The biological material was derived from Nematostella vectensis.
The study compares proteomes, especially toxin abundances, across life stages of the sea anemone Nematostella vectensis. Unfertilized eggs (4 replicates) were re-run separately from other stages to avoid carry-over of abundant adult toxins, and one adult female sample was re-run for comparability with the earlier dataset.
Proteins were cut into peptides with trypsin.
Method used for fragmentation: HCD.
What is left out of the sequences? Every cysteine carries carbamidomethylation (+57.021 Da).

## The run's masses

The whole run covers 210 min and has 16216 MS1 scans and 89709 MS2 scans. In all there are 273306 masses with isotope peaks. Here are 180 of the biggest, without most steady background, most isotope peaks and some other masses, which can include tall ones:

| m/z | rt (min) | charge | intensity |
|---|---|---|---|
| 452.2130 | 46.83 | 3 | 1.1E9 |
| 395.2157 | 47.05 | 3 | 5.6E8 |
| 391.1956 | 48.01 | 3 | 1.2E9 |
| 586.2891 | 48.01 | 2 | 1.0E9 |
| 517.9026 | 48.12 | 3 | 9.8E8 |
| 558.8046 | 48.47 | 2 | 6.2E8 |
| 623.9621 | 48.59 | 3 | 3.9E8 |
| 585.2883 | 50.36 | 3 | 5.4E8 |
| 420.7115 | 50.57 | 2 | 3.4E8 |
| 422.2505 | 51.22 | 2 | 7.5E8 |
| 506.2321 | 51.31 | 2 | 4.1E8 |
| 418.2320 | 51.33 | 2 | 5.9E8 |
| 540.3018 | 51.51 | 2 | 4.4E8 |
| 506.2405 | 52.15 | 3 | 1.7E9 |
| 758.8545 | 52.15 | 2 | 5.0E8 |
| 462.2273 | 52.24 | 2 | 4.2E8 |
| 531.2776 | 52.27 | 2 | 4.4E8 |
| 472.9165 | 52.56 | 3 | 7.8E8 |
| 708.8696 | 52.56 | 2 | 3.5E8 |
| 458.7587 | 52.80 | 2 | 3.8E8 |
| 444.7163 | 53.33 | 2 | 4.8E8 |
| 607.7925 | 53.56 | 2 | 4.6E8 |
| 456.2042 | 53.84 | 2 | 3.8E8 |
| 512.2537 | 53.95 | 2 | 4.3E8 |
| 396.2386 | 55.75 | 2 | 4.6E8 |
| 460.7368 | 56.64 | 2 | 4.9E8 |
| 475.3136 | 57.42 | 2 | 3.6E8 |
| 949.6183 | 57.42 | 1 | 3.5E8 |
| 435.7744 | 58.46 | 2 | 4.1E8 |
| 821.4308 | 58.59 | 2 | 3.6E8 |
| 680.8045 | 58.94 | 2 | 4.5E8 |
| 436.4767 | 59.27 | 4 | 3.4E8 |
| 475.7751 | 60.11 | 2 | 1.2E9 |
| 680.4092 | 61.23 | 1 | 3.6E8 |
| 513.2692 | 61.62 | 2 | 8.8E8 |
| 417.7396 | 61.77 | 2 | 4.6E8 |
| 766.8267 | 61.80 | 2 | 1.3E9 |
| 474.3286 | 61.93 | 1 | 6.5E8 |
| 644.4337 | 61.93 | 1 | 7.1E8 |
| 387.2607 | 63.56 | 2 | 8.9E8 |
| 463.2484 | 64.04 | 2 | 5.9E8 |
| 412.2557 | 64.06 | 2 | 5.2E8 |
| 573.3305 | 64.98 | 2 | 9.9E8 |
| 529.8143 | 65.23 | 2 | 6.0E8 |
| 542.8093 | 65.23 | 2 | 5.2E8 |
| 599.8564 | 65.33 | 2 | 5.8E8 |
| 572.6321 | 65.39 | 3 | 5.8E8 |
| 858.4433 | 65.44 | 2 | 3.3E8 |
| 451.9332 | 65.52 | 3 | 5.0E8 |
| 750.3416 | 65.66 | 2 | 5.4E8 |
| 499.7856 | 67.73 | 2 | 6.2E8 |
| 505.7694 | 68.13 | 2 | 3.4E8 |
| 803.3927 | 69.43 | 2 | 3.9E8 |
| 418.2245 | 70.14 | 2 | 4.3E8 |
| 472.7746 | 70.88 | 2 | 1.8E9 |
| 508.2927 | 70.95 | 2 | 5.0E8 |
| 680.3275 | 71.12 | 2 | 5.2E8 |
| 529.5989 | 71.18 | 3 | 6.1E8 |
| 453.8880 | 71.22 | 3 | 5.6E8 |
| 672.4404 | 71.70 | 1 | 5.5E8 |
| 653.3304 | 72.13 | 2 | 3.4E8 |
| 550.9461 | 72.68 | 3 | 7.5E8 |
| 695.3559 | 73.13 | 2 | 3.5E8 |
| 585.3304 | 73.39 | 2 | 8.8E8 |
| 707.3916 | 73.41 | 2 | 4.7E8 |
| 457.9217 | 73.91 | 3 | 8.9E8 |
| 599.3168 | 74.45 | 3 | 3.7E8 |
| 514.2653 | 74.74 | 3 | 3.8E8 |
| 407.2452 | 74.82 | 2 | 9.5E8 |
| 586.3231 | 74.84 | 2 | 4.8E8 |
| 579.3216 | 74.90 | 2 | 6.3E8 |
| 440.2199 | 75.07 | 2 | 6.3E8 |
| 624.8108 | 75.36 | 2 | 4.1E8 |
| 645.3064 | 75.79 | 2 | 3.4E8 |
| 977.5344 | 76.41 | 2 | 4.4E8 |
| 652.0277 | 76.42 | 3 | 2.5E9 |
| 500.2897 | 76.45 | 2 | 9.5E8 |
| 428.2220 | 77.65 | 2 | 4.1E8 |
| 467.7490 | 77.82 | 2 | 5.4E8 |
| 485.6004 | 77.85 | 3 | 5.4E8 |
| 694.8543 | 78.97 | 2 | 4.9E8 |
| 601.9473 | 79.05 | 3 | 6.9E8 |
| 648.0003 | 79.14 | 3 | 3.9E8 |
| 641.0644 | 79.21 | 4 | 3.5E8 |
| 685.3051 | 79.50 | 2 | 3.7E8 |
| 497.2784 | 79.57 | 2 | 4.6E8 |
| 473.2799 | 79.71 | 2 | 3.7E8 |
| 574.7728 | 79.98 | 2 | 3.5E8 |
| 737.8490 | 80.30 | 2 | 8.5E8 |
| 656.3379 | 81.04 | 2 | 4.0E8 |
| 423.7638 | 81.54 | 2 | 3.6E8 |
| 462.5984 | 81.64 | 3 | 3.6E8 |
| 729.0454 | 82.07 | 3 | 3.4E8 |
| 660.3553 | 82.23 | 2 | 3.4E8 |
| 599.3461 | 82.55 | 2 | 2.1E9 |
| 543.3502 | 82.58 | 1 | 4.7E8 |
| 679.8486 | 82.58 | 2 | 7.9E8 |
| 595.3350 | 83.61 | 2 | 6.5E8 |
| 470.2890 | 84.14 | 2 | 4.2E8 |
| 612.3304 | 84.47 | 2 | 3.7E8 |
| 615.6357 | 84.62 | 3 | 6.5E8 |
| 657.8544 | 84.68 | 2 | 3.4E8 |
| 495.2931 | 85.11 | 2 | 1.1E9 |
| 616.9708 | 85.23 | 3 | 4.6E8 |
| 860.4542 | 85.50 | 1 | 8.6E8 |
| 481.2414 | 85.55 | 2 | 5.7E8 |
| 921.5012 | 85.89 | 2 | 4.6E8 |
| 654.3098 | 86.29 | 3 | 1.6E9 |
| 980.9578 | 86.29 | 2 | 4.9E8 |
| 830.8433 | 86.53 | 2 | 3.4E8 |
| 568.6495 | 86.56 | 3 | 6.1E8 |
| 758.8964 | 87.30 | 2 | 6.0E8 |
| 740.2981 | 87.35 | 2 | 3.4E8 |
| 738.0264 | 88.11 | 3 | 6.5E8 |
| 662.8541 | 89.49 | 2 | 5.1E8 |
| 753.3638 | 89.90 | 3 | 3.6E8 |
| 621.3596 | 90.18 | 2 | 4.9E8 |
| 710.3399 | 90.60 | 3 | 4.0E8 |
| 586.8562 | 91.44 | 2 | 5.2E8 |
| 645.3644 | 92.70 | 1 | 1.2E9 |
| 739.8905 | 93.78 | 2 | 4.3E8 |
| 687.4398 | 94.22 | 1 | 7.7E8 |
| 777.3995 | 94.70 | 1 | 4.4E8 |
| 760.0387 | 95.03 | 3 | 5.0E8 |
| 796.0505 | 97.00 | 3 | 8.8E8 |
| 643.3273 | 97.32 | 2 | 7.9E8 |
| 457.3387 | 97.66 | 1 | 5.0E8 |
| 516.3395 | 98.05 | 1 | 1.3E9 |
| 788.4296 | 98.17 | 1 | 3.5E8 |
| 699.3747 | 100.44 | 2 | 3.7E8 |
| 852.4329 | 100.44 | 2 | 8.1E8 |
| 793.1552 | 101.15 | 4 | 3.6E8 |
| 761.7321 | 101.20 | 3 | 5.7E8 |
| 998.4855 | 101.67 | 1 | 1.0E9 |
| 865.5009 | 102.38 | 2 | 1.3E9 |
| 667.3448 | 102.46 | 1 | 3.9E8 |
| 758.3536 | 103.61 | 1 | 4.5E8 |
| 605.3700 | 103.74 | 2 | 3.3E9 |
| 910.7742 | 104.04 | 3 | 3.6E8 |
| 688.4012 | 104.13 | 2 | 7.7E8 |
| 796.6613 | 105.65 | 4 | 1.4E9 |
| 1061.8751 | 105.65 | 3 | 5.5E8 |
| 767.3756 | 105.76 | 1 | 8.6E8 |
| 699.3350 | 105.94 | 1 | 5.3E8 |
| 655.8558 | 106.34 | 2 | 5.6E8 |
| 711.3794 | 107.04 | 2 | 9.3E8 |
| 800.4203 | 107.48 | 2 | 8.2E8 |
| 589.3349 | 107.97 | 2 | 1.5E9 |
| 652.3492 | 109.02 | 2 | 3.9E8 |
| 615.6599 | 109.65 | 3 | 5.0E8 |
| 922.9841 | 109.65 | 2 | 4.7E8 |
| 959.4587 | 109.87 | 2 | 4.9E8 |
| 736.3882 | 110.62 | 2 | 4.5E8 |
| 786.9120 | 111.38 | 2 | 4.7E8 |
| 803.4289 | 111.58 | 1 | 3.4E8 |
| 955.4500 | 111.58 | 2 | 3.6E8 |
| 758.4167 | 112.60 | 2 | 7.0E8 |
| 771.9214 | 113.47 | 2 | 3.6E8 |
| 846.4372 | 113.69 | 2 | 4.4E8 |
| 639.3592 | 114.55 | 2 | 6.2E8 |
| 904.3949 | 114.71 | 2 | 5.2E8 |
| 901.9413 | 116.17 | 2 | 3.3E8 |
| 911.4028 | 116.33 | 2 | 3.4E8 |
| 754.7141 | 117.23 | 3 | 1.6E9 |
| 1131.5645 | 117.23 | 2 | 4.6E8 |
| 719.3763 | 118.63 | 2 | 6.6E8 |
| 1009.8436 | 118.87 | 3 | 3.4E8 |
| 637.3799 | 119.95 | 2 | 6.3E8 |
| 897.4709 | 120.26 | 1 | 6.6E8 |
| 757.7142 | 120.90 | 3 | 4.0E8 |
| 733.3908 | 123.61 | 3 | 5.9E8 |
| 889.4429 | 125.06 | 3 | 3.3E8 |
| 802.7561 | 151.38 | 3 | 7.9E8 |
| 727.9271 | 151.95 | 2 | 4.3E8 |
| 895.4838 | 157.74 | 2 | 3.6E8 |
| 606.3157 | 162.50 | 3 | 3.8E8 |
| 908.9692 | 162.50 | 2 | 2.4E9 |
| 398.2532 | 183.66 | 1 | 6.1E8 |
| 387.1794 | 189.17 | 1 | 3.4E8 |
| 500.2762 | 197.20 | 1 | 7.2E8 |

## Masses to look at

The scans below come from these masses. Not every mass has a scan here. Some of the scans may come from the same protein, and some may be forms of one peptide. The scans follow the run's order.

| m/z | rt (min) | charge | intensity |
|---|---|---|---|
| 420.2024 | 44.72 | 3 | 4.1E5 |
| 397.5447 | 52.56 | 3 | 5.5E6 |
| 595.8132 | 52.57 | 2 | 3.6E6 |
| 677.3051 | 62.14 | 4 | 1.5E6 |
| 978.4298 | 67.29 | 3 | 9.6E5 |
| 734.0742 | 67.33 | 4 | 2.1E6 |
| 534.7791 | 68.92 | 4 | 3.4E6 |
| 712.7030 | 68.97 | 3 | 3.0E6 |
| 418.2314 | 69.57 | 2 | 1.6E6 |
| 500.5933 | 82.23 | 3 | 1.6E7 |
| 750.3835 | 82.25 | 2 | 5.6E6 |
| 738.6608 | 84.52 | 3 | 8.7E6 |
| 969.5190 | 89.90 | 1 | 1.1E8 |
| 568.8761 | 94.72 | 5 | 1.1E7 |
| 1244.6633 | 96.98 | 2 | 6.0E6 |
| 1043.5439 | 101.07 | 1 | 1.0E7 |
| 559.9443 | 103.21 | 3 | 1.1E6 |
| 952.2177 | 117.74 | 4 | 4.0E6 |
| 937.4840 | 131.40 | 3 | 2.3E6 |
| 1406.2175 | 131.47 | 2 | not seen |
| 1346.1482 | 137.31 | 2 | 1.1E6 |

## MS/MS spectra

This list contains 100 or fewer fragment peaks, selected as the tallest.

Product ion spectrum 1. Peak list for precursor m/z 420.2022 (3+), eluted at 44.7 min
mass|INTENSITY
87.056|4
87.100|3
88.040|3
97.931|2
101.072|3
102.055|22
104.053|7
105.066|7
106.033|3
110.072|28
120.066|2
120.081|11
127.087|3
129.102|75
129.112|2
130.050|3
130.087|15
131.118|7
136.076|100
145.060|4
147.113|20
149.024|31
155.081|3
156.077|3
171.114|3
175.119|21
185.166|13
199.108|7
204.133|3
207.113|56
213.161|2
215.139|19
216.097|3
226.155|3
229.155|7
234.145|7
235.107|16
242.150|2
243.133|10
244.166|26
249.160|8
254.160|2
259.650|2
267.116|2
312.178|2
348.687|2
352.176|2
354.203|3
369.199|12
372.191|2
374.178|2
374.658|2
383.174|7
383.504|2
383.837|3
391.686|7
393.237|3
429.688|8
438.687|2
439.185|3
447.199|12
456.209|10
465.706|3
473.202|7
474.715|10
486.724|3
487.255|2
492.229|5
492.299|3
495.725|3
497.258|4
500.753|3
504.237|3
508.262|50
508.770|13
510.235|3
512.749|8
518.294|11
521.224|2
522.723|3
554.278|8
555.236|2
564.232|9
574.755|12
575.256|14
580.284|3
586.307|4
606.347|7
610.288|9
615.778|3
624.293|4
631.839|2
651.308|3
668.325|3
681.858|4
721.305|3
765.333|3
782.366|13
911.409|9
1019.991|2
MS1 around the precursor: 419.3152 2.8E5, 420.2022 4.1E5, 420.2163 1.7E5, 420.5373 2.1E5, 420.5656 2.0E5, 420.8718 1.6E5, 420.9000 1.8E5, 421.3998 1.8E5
Peak labels:
175.119 y_1+
312.178 y_2+
369.199 y_3+
497.258 y_4+
554.278 y_5+
668.325 y_6+
782.366 y_7+
391.686 y_7++
911.409 y_8+
456.209 y_8++
512.749 y_9++
235.107 b_2+
352.176 y_3-NH3+
765.333 y_7-NH3+
383.174 y_7-NH3++
447.199 y_8-H2O++
504.237 y_9-NH3++
207.113 a_2+
87.056 imm. N
101.072 imm. Q
102.055 imm. E
110.072 imm. H
129.112 imm. R
136.076 imm. Y
Call: AYLENNGQGHR (near certain, 99%)
Source protein: glycine dehydrogenase (aminomethyl-transferring) (NEMVEDRAFT_v1g173380, A7SR35)

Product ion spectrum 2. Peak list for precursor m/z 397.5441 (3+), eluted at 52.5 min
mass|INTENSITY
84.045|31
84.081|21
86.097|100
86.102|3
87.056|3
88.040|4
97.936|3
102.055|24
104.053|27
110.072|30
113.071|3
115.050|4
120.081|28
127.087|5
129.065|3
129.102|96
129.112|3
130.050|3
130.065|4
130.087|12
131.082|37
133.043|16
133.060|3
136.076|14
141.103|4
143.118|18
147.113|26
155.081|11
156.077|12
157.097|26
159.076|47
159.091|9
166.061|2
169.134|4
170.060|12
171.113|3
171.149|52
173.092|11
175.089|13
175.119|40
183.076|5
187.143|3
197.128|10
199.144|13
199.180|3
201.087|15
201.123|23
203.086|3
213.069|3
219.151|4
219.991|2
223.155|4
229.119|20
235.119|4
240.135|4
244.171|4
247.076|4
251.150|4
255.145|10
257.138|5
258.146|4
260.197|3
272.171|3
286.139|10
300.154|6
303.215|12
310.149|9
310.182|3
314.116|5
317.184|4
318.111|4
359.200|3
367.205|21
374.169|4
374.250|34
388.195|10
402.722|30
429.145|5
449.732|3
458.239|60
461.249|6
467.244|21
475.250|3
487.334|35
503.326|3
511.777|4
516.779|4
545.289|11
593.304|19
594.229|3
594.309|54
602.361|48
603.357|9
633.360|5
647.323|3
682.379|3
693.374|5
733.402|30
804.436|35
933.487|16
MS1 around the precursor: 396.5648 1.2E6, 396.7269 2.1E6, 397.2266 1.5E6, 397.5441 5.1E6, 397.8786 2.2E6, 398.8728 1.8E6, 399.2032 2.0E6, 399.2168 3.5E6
Peak labels:
175.119 y_1+
303.215 y_2+
374.250 y_3+
487.334 y_4+
244.171 y_4++
602.361 y_5+
733.402 y_6+
367.205 y_6++
804.436 y_7+
402.722 y_7++
933.487 y_8+
467.244 y_8++
516.779 y_9++
545.289 y_10++
159.076 b_2+
258.146 b_3+
458.239 y_8-H2O++
240.135 b_3-H2O+
131.082 a_2+
129.102 internal GV-CO
157.097 internal GV
173.092 internal EA-CO
175.089 internal AM-CO
183.076 internal EA-H2O
201.087 internal EA
201.123 internal VE-CO
203.086 internal AM
229.119 internal VE
247.076 internal MD
286.139 internal GVE
300.154 internal VEA
318.111 internal AMD
84.045 imm. E-H2O
84.081 imm. K-NH3
86.097 imm. L/I
88.040 imm. D
102.055 imm. E
104.053 imm. M
129.112 imm. R
Call: TGVEAMDIAKR (near certain, 99%)
Source protein: glycine dehydrogenase (aminomethyl-transferring) (NEMVEDRAFT_v1g173380, A7SR35)

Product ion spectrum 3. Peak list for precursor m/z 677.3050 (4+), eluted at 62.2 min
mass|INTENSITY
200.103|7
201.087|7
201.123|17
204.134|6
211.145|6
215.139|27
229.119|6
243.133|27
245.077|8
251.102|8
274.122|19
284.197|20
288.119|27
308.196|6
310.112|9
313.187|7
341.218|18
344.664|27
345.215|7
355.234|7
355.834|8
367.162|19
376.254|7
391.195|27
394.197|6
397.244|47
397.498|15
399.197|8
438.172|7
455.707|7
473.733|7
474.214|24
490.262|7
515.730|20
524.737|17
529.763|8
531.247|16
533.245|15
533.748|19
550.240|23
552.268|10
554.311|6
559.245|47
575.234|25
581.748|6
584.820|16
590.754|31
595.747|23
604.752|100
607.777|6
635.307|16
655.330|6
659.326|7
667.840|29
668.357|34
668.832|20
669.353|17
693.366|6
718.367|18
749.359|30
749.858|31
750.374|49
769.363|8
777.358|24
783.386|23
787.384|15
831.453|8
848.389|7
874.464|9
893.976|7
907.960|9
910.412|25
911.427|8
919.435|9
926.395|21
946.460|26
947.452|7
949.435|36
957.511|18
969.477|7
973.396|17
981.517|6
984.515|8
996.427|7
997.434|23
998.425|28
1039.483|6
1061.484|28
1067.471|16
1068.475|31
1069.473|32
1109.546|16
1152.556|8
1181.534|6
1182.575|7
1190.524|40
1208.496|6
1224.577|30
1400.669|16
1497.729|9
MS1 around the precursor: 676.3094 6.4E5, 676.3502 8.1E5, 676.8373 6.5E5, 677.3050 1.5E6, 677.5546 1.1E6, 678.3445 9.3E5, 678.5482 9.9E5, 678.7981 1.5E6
Peak labels:
376.254 y_3+
668.357 y_5+
783.386 y_6+
946.460 y_7+
473.733 y_7++
1061.484 y_8+
531.247 y_8++
1190.524 y_9+
1400.669 y_11+
1497.729 y_12+
749.359 y_12++
310.112 b_3+
438.172 b_4+
575.234 b_5+
288.119 b_5++
344.664 b_6++
787.384 b_7+
394.197 b_7++
474.214 b_8++
524.737 b_9++
1208.496 b_10+
604.752 b_10++
769.363 b_7-H2O+
515.730 b_9-H2O++
595.747 b_10-H2O++
308.196 internal PPL
552.268 internal PPLED
749.858 y_12++ isotope
Call: HGDQHLVCTCPPLEDYDYEKTK at M+1 (near certain, 99%)
Source protein: glycine dehydrogenase (aminomethyl-transferring) (NEMVEDRAFT_v1g173380, A7SR35)

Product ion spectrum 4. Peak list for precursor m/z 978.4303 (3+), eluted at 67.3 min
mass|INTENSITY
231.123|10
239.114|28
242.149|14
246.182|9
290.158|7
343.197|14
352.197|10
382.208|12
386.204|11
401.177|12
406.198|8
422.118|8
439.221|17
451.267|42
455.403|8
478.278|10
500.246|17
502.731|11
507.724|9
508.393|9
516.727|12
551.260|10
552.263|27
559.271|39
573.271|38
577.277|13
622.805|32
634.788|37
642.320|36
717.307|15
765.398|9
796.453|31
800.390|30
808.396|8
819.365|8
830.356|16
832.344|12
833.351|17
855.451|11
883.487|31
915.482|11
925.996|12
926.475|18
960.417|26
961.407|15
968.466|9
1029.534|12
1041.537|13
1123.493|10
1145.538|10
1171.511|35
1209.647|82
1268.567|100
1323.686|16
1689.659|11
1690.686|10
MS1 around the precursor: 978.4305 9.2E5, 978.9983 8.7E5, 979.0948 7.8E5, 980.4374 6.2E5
Peak labels:
439.221 y_3+
717.307 y_5+
832.344 y_6+
1171.511 y_9+
1268.567 y_10+
634.788 y_10++
1689.659 y_13+
516.727 b_9++
1145.538 b_10+
573.271 b_10++
622.805 b_11++
833.351 b_14++
577.277 b_5-H2O+
507.724 b_9-H2O++
422.118 internal CTC
478.278 internal QHLV
552.263 internal PPLED
Call: VDDKHGDQHLVCTCPPLEDYDYEK (very likely, 90%)
Source protein: glycine dehydrogenase (aminomethyl-transferring) (NEMVEDRAFT_v1g173380, A7SR35)

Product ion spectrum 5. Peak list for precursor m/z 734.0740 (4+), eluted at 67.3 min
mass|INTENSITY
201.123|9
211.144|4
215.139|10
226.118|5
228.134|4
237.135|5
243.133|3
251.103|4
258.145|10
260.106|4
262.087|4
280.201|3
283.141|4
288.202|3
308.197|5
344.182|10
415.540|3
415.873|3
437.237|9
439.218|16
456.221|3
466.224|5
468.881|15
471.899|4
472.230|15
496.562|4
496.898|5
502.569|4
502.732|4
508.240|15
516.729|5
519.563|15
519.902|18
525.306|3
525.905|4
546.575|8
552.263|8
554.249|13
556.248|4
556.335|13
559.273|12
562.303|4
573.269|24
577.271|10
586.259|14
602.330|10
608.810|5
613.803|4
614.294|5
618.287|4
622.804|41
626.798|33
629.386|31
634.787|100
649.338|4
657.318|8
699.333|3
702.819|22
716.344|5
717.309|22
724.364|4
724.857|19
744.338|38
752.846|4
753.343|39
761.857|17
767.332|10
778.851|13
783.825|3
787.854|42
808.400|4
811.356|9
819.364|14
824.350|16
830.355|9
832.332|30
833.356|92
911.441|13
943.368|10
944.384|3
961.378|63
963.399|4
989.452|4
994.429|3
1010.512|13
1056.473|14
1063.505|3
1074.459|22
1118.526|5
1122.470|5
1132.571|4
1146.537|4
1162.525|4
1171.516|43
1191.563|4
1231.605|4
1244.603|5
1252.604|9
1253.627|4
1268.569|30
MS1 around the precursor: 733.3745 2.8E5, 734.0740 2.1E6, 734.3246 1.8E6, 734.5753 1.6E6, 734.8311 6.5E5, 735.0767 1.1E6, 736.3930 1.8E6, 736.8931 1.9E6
The same neutral mass as scan 4, at another charge and at about the same time. The peaks in common include scan 4's b_11++, b_14++, y_3+, y_5+, y_6+, y_9+, y_10+ and y_10++.
Peak labels:
439.218 y_3+
554.249 y_4+
717.309 y_5+
832.332 y_6+
961.378 y_7+
1074.459 y_8+
1171.516 y_9+
586.259 y_9++
1268.569 y_10+
634.787 y_10++
767.332 b_7+
516.729 b_9++
573.269 b_10++
1244.603 b_11+
622.804 b_11++
415.540 b_11+++
702.819 b_12++
468.881 b_12+++
753.343 b_13++
502.569 b_13+++
833.356 b_14++
258.145 y_2-H2O+
943.368 y_7-H2O+
577.271 b_5-H2O+
613.803 b_11-H2O++
614.294 b_11-NH3++
744.338 b_13-H2O++
824.350 b_14-H2O++
211.144 internal PL
215.139 internal LE-CO
243.133 internal LE
260.106 internal VC
262.087 internal CT
308.197 internal PPL
437.237 internal PPLE
552.263 internal PPLED
415.873 b_11+++ isotope
Call: VDDKHGDQHLVCTCPPLEDYDYEK (near certain, 99%)
Source protein: glycine dehydrogenase (aminomethyl-transferring) (NEMVEDRAFT_v1g173380, A7SR35)

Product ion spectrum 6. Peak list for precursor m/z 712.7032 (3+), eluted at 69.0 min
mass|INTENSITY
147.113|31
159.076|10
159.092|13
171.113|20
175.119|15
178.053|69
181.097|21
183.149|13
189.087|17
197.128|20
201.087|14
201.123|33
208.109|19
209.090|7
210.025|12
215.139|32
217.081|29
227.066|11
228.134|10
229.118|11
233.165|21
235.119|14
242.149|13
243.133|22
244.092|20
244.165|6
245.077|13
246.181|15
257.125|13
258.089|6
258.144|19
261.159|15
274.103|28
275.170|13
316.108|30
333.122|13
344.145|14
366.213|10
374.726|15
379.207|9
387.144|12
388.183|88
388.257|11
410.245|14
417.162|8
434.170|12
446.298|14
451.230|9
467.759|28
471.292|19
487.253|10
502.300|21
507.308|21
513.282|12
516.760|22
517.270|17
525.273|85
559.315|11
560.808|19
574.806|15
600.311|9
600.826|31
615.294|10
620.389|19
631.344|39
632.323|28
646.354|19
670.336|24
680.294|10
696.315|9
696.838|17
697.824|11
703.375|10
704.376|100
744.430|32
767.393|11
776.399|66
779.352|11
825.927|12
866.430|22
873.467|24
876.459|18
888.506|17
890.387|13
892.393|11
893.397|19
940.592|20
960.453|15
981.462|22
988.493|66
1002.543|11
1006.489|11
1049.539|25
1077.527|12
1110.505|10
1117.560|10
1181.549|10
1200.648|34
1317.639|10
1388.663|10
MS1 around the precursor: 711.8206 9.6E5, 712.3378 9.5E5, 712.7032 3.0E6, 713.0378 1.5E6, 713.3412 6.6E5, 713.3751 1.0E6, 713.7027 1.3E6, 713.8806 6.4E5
Peak labels:
147.113 y_1+
275.170 y_2+
388.257 y_3+
502.300 y_4+
631.344 y_5+
744.430 y_6+
873.467 y_7+
988.493 y_8+
1317.639 y_11+
1388.663 y_12+
507.308 b_4+
620.389 b_5+
374.726 b_6++
410.245 b_7++
467.759 b_8++
1049.539 b_9+
525.273 b_9++
574.806 b_10++
632.323 b_11++
696.838 b_12++
258.144 y_2-NH3+
366.213 b_6-NH3++
516.760 b_9-NH3++
344.145 internal VDE
379.207 internal IQH
Call: KIQHLQADDVDELENLQK (near certain, 99%)
Source protein: RNA helicase (NEMVEDRAFT_v1g89179, A7RPJ2)

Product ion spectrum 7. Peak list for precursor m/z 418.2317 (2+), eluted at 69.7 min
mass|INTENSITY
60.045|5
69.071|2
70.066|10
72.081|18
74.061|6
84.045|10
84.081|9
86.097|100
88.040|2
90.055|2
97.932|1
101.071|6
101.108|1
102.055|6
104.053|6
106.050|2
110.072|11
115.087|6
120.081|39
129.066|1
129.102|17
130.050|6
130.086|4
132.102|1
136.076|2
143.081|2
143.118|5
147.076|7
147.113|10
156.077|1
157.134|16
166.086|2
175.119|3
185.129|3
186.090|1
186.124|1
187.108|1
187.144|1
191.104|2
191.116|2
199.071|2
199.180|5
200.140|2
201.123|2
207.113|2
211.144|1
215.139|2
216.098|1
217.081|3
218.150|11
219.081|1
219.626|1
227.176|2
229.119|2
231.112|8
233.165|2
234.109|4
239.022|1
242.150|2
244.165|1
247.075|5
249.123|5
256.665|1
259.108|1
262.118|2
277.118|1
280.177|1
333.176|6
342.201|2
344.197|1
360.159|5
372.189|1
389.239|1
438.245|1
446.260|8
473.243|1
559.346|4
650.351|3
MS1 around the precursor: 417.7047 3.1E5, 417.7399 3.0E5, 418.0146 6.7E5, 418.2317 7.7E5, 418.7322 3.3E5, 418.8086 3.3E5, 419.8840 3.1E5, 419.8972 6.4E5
Peak labels:
147.113 y_1+
218.150 y_2+
333.176 y_3+
446.260 y_4+
559.346 y_5+
280.177 y_5++
277.118 b_2+
129.102 y_1-H2O+
130.086 y_1-NH3+
200.140 y_2-H2O+
201.123 y_2-NH3+
259.108 b_2-H2O+
372.189 b_3-H2O+
102.055 a_1+
249.123 a_2+
199.180 internal IL-CO
227.176 internal IL
229.119 internal LD
342.201 internal ILD
84.045 imm. E-H2O
84.081 imm. K-NH3
86.097 imm. L/I
88.040 imm. D
101.108 imm. K
120.081 imm. F
Call: EFILDAK (likely, 75%)
Source protein: glycine dehydrogenase (aminomethyl-transferring) (NEMVEDRAFT_v1g173380, A7SR35), if the peptide is right

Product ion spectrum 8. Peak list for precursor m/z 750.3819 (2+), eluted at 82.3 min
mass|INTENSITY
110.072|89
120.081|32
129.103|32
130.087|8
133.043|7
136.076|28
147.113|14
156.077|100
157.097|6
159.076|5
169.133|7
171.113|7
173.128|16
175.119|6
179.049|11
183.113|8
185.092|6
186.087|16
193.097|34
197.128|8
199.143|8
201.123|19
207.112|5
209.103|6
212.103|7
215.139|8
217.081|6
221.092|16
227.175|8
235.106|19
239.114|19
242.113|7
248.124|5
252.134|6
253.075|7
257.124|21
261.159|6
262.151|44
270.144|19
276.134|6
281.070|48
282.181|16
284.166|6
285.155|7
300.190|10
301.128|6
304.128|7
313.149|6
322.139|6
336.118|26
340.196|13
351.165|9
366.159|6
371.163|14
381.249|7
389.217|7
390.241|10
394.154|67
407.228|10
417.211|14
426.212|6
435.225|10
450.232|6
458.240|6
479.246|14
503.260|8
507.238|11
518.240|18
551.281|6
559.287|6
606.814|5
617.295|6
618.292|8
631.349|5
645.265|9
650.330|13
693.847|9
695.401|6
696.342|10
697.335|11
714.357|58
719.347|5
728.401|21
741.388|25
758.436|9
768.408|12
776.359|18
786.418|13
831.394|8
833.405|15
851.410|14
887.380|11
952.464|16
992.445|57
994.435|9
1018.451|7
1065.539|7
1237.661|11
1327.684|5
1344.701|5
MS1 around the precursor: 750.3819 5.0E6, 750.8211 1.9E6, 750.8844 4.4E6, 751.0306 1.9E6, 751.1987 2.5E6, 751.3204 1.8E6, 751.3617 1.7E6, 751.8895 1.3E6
Peak labels:
156.077 y_1+
257.124 y_2+
371.163 y_3+
518.240 y_4+
617.295 y_5+
714.357 y_6+
851.410 y_7+
426.212 y_7++
952.464 y_8+
1065.539 y_9+
606.814 y_10++
650.330 y_11++
693.847 y_12++
201.123 b_2+
435.225 b_4+
786.418 b_7+
1344.701 b_12+
239.114 y_2-H2O+
696.342 y_6-H2O+
697.335 y_6-NH3+
833.405 y_7-H2O+
183.113 b_2-H2O+
270.144 b_3-H2O+
417.211 b_4-H2O+
631.349 b_6-H2O+
768.408 b_7-H2O+
1327.684 b_12-NH3+
173.128 a_2+
407.228 a_4+
741.388 prec-H2O++
169.133 internal PV-CO
197.128 internal PV
207.112 internal SF-CO
215.139 internal LT
235.106 internal SF
261.159 internal FL
304.128 internal SSF-H2O
322.139 internal SSF
458.240 internal PVFN
559.287 internal PVFNT
110.072 imm. H
120.081 imm. F
Call: LSSFLTHPVFNTH (near certain, 99%)
Source protein: glycine dehydrogenase (aminomethyl-transferring) (NEMVEDRAFT_v1g173380, A7SR35)

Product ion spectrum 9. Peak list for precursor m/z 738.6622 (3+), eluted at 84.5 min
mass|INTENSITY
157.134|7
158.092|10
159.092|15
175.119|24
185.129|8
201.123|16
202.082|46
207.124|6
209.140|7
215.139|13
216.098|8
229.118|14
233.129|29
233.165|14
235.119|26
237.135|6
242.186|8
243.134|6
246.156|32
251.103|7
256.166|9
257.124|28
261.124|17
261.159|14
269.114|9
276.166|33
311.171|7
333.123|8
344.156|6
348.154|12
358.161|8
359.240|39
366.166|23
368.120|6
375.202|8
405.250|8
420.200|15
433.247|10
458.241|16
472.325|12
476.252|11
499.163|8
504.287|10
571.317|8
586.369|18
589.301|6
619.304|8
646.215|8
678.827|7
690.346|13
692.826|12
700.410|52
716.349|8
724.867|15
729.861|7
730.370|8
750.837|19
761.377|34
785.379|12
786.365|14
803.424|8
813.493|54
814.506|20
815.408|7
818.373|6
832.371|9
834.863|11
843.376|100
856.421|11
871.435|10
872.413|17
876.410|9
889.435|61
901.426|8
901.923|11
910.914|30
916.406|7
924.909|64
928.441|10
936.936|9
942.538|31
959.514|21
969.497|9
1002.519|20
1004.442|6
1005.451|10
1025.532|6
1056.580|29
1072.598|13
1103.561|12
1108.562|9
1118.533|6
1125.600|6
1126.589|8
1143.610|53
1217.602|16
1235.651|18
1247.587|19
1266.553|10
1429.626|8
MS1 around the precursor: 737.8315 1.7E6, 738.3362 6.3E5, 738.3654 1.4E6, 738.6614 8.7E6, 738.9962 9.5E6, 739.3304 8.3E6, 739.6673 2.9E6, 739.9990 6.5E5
Peak labels:
269.114 y_2+
366.166 y_3+
420.200 b_4+
716.349 b_7+
1247.587 b_12+
692.826 b_13++
843.376 b_15++
924.909 b_16++
251.103 y_2-H2O+
348.154 y_3-H2O+
834.863 b_15-NH3++
916.406 b_16-NH3++
158.092 a_2+
159.092 imm. W
Call: NAPHPQAVVMSDHWDYPYS (very likely, 90%)
Source protein: glycine dehydrogenase (aminomethyl-transferring) (NEMVEDRAFT_v1g173380, A7SR35)

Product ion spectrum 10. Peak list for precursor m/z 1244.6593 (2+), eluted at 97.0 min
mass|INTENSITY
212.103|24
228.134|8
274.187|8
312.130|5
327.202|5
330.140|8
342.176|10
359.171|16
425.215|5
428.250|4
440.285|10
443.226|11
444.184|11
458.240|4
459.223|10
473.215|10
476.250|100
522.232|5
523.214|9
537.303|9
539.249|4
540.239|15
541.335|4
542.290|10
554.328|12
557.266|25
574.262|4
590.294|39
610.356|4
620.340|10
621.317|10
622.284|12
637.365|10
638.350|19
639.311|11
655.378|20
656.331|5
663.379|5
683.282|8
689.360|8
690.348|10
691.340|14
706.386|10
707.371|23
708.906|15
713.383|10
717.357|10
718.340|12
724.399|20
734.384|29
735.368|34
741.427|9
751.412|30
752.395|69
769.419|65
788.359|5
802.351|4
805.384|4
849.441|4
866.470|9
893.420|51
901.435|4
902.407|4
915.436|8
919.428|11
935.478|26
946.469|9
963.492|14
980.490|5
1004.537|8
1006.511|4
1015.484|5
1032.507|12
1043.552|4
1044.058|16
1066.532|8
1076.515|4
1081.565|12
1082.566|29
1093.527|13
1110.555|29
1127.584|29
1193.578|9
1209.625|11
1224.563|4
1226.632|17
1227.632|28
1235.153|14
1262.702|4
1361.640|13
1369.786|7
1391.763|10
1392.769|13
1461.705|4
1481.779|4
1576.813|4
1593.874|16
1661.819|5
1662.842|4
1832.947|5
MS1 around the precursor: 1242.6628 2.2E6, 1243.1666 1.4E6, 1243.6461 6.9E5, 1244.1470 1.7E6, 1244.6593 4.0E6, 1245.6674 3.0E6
Peak labels:
683.282 y_6+
893.420 y_8+
1006.511 y_9+
1224.563 y_11+
1361.640 y_12+
713.383 b_6+
1262.702 b_11+
1593.874 b_14+
1576.813 b_14-NH3+
1235.153 prec-NH3++
Call: LLENKDISLVHSMIPLGSCTMK at M+2 (long shot, 25%)
Source protein: glycine dehydrogenase (aminomethyl-transferring) (NEMVEDRAFT_v1g173380, A7SR35), if the peptide is right

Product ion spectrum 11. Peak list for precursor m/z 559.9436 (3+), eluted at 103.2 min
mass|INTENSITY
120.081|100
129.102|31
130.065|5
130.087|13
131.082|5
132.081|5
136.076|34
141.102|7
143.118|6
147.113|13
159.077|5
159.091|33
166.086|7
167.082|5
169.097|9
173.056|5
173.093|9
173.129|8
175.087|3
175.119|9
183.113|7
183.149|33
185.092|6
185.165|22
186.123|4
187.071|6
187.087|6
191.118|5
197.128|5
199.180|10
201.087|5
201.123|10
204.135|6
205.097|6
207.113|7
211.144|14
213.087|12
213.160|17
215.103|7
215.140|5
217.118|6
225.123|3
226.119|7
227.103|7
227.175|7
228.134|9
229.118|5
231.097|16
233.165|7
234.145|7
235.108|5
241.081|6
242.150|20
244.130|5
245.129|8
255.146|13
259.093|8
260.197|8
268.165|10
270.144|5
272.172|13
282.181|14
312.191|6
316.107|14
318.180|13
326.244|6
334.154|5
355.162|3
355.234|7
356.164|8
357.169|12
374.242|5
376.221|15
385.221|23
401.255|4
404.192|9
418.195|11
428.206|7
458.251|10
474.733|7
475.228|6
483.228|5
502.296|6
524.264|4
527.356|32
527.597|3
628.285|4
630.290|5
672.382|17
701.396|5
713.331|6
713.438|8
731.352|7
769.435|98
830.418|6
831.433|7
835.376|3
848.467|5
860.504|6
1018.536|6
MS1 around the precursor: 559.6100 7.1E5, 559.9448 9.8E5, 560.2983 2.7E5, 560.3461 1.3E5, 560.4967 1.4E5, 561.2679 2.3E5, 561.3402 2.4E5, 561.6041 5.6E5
Peak labels:
175.119 y_1+
272.172 y_2+
458.251 y_3+
672.382 y_5+
769.435 y_6+
385.221 y_6++
228.134 b_2+
255.146 y_2-NH3+
312.191 internal PIT
159.091 imm. W
Call: LNSTTEMMPITWPR at M+1 (very likely, 90%)
Source protein: glycine dehydrogenase (aminomethyl-transferring) (NEMVEDRAFT_v1g173380, A7SR35)

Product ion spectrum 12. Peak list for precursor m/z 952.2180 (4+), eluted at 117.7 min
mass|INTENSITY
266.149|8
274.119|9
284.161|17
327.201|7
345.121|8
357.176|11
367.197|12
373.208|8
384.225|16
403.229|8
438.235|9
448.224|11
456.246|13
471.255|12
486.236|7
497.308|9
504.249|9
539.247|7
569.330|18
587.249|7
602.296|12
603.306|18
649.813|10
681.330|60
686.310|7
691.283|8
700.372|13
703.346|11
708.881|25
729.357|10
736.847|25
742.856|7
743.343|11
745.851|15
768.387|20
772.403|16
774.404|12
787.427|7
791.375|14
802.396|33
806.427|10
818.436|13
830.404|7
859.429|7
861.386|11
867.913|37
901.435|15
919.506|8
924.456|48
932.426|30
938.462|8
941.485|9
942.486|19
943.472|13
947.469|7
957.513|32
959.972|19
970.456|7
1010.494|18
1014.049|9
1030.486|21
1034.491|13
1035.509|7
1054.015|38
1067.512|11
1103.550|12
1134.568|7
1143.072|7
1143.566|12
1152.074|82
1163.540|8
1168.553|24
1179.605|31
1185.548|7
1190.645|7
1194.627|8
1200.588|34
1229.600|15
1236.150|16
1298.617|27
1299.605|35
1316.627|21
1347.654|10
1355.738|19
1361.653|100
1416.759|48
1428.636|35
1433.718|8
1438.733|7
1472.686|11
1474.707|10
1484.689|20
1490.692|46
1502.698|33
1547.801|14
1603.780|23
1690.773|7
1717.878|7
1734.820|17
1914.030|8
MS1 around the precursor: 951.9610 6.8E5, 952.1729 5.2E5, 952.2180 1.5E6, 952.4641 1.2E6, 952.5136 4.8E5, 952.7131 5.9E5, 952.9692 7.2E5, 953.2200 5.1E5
Peak labels:
403.229 y_3+
603.306 y_5+
818.436 y_7+
947.469 y_8+
1163.540 y_10+
1361.653 y_12+
681.330 y_12++
1490.692 y_13+
745.851 y_13++
1603.780 y_14+
802.396 y_14++
1734.820 y_15+
867.913 y_15++
924.456 y_16++
959.972 y_17++
1010.494 y_18++
1054.015 y_19++
1103.550 y_20++
1152.074 y_21++
768.387 y_21+++
830.404 y_22+++
859.429 y_23+++
357.176 b_3+
861.386 b_7+
932.426 b_8+
1229.600 b_11+
1316.627 b_12+
1502.698 b_13+
1472.686 y_13-H2O+
736.847 y_13-H2O++
1143.072 y_21-H2O++
1143.566 y_21-NH3++
1298.617 b_12-H2O+
1299.605 b_12-NH3+
649.813 b_12-H2O++
1484.689 b_13-H2O+
742.856 b_13-H2O++
743.343 b_13-NH3++
791.375 b_14-H2O++
1474.707 a_13+
266.149 internal PVS-H2O
274.119 internal SW
284.161 internal PVS
373.208 internal STAL
456.246 internal PVSTA
569.330 internal PVSTAL
Call: LQDYGFHAPTVSWPVSTALMIEPTESESKAELDR at M+1 (near certain, 99%)
Source protein: glycine dehydrogenase (aminomethyl-transferring) (NEMVEDRAFT_v1g173380, A7SR35)

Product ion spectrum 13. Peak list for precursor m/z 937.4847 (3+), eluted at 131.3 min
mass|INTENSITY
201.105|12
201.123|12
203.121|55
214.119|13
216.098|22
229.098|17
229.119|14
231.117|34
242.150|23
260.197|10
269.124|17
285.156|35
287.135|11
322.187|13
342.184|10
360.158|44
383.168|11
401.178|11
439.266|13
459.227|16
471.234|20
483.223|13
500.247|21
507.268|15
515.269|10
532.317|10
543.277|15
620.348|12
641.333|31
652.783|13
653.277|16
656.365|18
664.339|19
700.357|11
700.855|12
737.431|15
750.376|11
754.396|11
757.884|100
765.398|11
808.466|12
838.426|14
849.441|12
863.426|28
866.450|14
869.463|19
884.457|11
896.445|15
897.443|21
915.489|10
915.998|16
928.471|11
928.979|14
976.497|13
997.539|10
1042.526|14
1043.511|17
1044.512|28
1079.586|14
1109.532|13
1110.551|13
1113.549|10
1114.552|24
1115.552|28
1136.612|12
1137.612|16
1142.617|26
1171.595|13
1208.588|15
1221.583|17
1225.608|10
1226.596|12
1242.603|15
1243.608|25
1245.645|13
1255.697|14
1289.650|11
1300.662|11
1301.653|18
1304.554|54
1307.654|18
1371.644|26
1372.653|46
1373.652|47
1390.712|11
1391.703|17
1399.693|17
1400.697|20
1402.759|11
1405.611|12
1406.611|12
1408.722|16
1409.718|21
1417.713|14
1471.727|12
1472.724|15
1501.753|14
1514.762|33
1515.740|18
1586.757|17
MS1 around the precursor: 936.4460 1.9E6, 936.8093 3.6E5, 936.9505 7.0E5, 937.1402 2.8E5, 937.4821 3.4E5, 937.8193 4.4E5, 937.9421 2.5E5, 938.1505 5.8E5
Peak labels:
664.339 y_7+
863.426 y_9+
976.497 y_10+
1221.583 y_12+
1417.713 y_14+
1514.762 y_15+
757.884 y_15++
242.150 b_2+
543.277 b_5+
656.365 b_6+
884.457 b_8+
997.539 b_9+
1399.693 y_14-H2O+
1400.697 y_14-NH3+
700.357 y_14-H2O++
700.855 y_14-NH3++
866.450 b_8-H2O+
216.098 internal GTG
269.124 internal AQS-H2O
287.135 internal AQS
342.184 internal LPM
641.333 internal PMLLAD
Call: IQETALPMLLADPPVNMIAQSQSGTGK (very likely, 90%)
Source protein: RNA helicase (NEMVEDRAFT_v1g89179, A7RPJ2)

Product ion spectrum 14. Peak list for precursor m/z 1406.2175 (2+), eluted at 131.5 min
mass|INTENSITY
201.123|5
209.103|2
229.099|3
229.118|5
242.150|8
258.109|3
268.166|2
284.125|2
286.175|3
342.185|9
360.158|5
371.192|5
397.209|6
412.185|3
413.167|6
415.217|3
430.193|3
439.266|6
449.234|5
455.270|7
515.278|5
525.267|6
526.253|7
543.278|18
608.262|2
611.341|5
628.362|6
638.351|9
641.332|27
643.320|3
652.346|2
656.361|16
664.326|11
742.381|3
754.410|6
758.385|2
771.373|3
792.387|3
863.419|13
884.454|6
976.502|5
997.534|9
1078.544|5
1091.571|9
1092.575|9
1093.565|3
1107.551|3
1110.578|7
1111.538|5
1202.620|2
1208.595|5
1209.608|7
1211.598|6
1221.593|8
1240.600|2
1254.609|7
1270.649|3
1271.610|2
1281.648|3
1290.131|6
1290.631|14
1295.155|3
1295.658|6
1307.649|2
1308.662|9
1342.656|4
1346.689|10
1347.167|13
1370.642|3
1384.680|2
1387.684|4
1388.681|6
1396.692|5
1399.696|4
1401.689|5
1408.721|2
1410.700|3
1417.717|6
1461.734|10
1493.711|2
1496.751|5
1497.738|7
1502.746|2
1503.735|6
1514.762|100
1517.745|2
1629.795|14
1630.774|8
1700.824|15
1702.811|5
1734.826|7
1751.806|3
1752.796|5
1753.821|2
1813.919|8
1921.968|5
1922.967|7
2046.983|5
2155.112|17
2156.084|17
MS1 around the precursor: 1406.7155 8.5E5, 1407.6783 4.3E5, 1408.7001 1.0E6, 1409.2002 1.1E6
Peak labels:
449.234 y_5+
664.326 y_7+
792.387 y_8+
863.419 y_9+
976.502 y_10+
1107.551 y_11+
1221.593 y_12+
1417.717 y_14+
1514.762 y_15+
1629.795 y_16+
1700.824 y_17+
1813.919 y_18+
2155.112 y_21+
242.150 b_2+
371.192 b_3+
543.278 b_5+
656.361 b_6+
884.454 b_8+
997.534 b_9+
1399.696 y_14-H2O+
1496.751 y_15-H2O+
1497.738 y_15-NH3+
525.267 b_5-H2O+
526.253 b_5-NH3+
638.351 b_6-H2O+
628.362 a_6+
229.099 internal PM
258.109 internal QE
268.166 internal TAL-H2O
284.125 internal ADP
286.175 internal TAL
342.185 internal LPM
397.209 internal LADP
415.217 internal ETAL
430.193 internal QETA
455.270 internal LPML
641.332 internal PMLLAD
652.346 internal PPVNMI
Call: IQETALPMLLADPPVNMIAQSQSGTGK at M+1 (very likely, 90%)
Source protein: RNA helicase (NEMVEDRAFT_v1g89179, A7RPJ2)

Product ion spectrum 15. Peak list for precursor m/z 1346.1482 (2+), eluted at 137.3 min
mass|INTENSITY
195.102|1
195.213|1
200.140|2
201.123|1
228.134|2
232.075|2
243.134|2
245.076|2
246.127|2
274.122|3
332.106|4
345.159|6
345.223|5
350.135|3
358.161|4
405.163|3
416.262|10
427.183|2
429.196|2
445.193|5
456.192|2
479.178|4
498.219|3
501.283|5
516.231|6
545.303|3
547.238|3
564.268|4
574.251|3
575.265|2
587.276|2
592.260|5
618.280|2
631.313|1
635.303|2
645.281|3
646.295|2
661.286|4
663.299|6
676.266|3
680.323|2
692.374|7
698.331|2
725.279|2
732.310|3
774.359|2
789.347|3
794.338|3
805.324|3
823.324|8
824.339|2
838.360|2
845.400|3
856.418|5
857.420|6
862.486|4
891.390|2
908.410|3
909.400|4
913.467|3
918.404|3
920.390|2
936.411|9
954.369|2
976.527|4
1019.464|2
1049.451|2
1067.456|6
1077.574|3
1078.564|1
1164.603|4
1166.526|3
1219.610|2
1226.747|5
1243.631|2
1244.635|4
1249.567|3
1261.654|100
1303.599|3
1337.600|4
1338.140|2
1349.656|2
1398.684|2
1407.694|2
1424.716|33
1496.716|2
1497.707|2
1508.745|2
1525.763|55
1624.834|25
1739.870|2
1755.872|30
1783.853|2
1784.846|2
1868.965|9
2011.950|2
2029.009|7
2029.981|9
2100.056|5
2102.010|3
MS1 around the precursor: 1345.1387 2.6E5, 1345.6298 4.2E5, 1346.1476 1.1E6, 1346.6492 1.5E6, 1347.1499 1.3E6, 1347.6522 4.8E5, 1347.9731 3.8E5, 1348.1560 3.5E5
Peak labels:
345.223 y_3+
416.262 y_4+
545.303 y_5+
692.374 y_6+
862.486 y_8+
976.527 y_9+
1077.574 y_10+
1164.603 y_11+
1261.654 y_12+
1424.716 y_13+
1525.763 y_14+
1624.834 y_15+
1755.872 y_16+
1868.965 y_17+
2029.009 y_18+
350.135 b_3+
479.178 b_4+
592.260 b_5+
663.299 b_6+
823.324 b_7+
936.411 b_8+
1067.456 b_9+
1166.526 b_10+
1243.631 y_12-H2O+
1244.635 y_12-NH3+
1407.694 y_13-NH3+
1508.745 y_14-NH3+
2011.950 y_18-NH3+
574.251 b_5-H2O+
645.281 b_6-H2O+
805.324 b_7-H2O+
918.404 b_8-H2O+
1049.451 b_9-H2O+
1249.567 b_11-H2O+
564.268 a_5+
635.303 a_6+
201.123 internal VT
232.075 internal AC
243.134 internal EL
245.076 internal DE
246.127 internal CI-CO
274.122 internal CI
332.106 internal SDE
345.159 internal LAC
358.161 internal DEL
405.163 internal CIM
429.196 internal DELA
445.193 internal SDEL
Call: FSDELACIMVTYPSTNGIFEAGIR (near certain, 99%)
Source protein: glycine dehydrogenase (aminomethyl-transferring) (NEMVEDRAFT_v1g173380, A7SR35)

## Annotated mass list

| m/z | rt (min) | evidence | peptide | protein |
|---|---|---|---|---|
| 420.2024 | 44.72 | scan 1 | AYLENNGQGHR | glycine dehydrogenase (aminomethyl-transferring) (A7SR35) |
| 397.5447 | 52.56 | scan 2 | TGVEAMDIAKR | glycine dehydrogenase (aminomethyl-transferring) (A7SR35) |
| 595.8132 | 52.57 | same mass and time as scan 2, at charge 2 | TGVEAMDIAKR | glycine dehydrogenase (aminomethyl-transferring) (A7SR35) |
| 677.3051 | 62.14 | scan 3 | HGDQHLVCTCPPLEDYDYEKTK at M+1 | glycine dehydrogenase (aminomethyl-transferring) (A7SR35) |
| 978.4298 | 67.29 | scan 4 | VDDKHGDQHLVCTCPPLEDYDYEK | glycine dehydrogenase (aminomethyl-transferring) (A7SR35) |
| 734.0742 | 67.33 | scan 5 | VDDKHGDQHLVCTCPPLEDYDYEK | glycine dehydrogenase (aminomethyl-transferring) (A7SR35) |
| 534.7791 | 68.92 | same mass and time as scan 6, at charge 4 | KIQHLQADDVDELENLQK | RNA helicase (A7RPJ2) |
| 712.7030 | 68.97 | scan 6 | KIQHLQADDVDELENLQK | RNA helicase (A7RPJ2) |
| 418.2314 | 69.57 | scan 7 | EFILDAK (uncertain) | glycine dehydrogenase (aminomethyl-transferring) (A7SR35), if the peptide is right |
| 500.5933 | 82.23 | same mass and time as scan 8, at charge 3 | LSSFLTHPVFNTH | glycine dehydrogenase (aminomethyl-transferring) (A7SR35) |
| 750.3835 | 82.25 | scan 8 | LSSFLTHPVFNTH | glycine dehydrogenase (aminomethyl-transferring) (A7SR35) |
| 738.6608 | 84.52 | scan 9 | NAPHPQAVVMSDHWDYPYS | glycine dehydrogenase (aminomethyl-transferring) (A7SR35) |
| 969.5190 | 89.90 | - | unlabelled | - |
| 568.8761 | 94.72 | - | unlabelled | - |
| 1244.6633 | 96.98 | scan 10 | LLENKDISLVHSMIPLGSCTMK at M+2 (only a guess) | glycine dehydrogenase (aminomethyl-transferring) (A7SR35), if the peptide is right |
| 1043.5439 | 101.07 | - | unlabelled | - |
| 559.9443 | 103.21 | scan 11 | LNSTTEMMPITWPR at M+1 | glycine dehydrogenase (aminomethyl-transferring) (A7SR35) |
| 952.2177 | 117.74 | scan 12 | LQDYGFHAPTVSWPVSTALMIEPTESESKAELDR at M+1 | glycine dehydrogenase (aminomethyl-transferring) (A7SR35) |
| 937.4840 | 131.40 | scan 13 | IQETALPMLLADPPVNMIAQSQSGTGK | RNA helicase (A7RPJ2) |
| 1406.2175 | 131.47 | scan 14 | IQETALPMLLADPPVNMIAQSQSGTGK at M+1 | RNA helicase (A7RPJ2) |
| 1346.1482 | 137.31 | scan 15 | FSDELACIMVTYPSTNGIFEAGIR | glycine dehydrogenase (aminomethyl-transferring) (A7SR35) |

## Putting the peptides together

- Scans 1, 2, 3, 4, 5, 8, 9, 11, 12 and 15: 9 peptides of glycine dehydrogenase (aminomethyl-transferring) (NEMVEDRAFT_v1g173380, A7SR35). These scans cover residues 69-81, 115-128, 184-194, 241-264, 426-470, 499-517 and 541-566 of its 569 residues. Scans 7 and 10 may belong here too.
- Scans 6, 13 and 14: 2 peptides of RNA helicase (NEMVEDRAFT_v1g89179, A7RPJ2). These scans cover residues 72-98 and 416-433 of its 433 residues.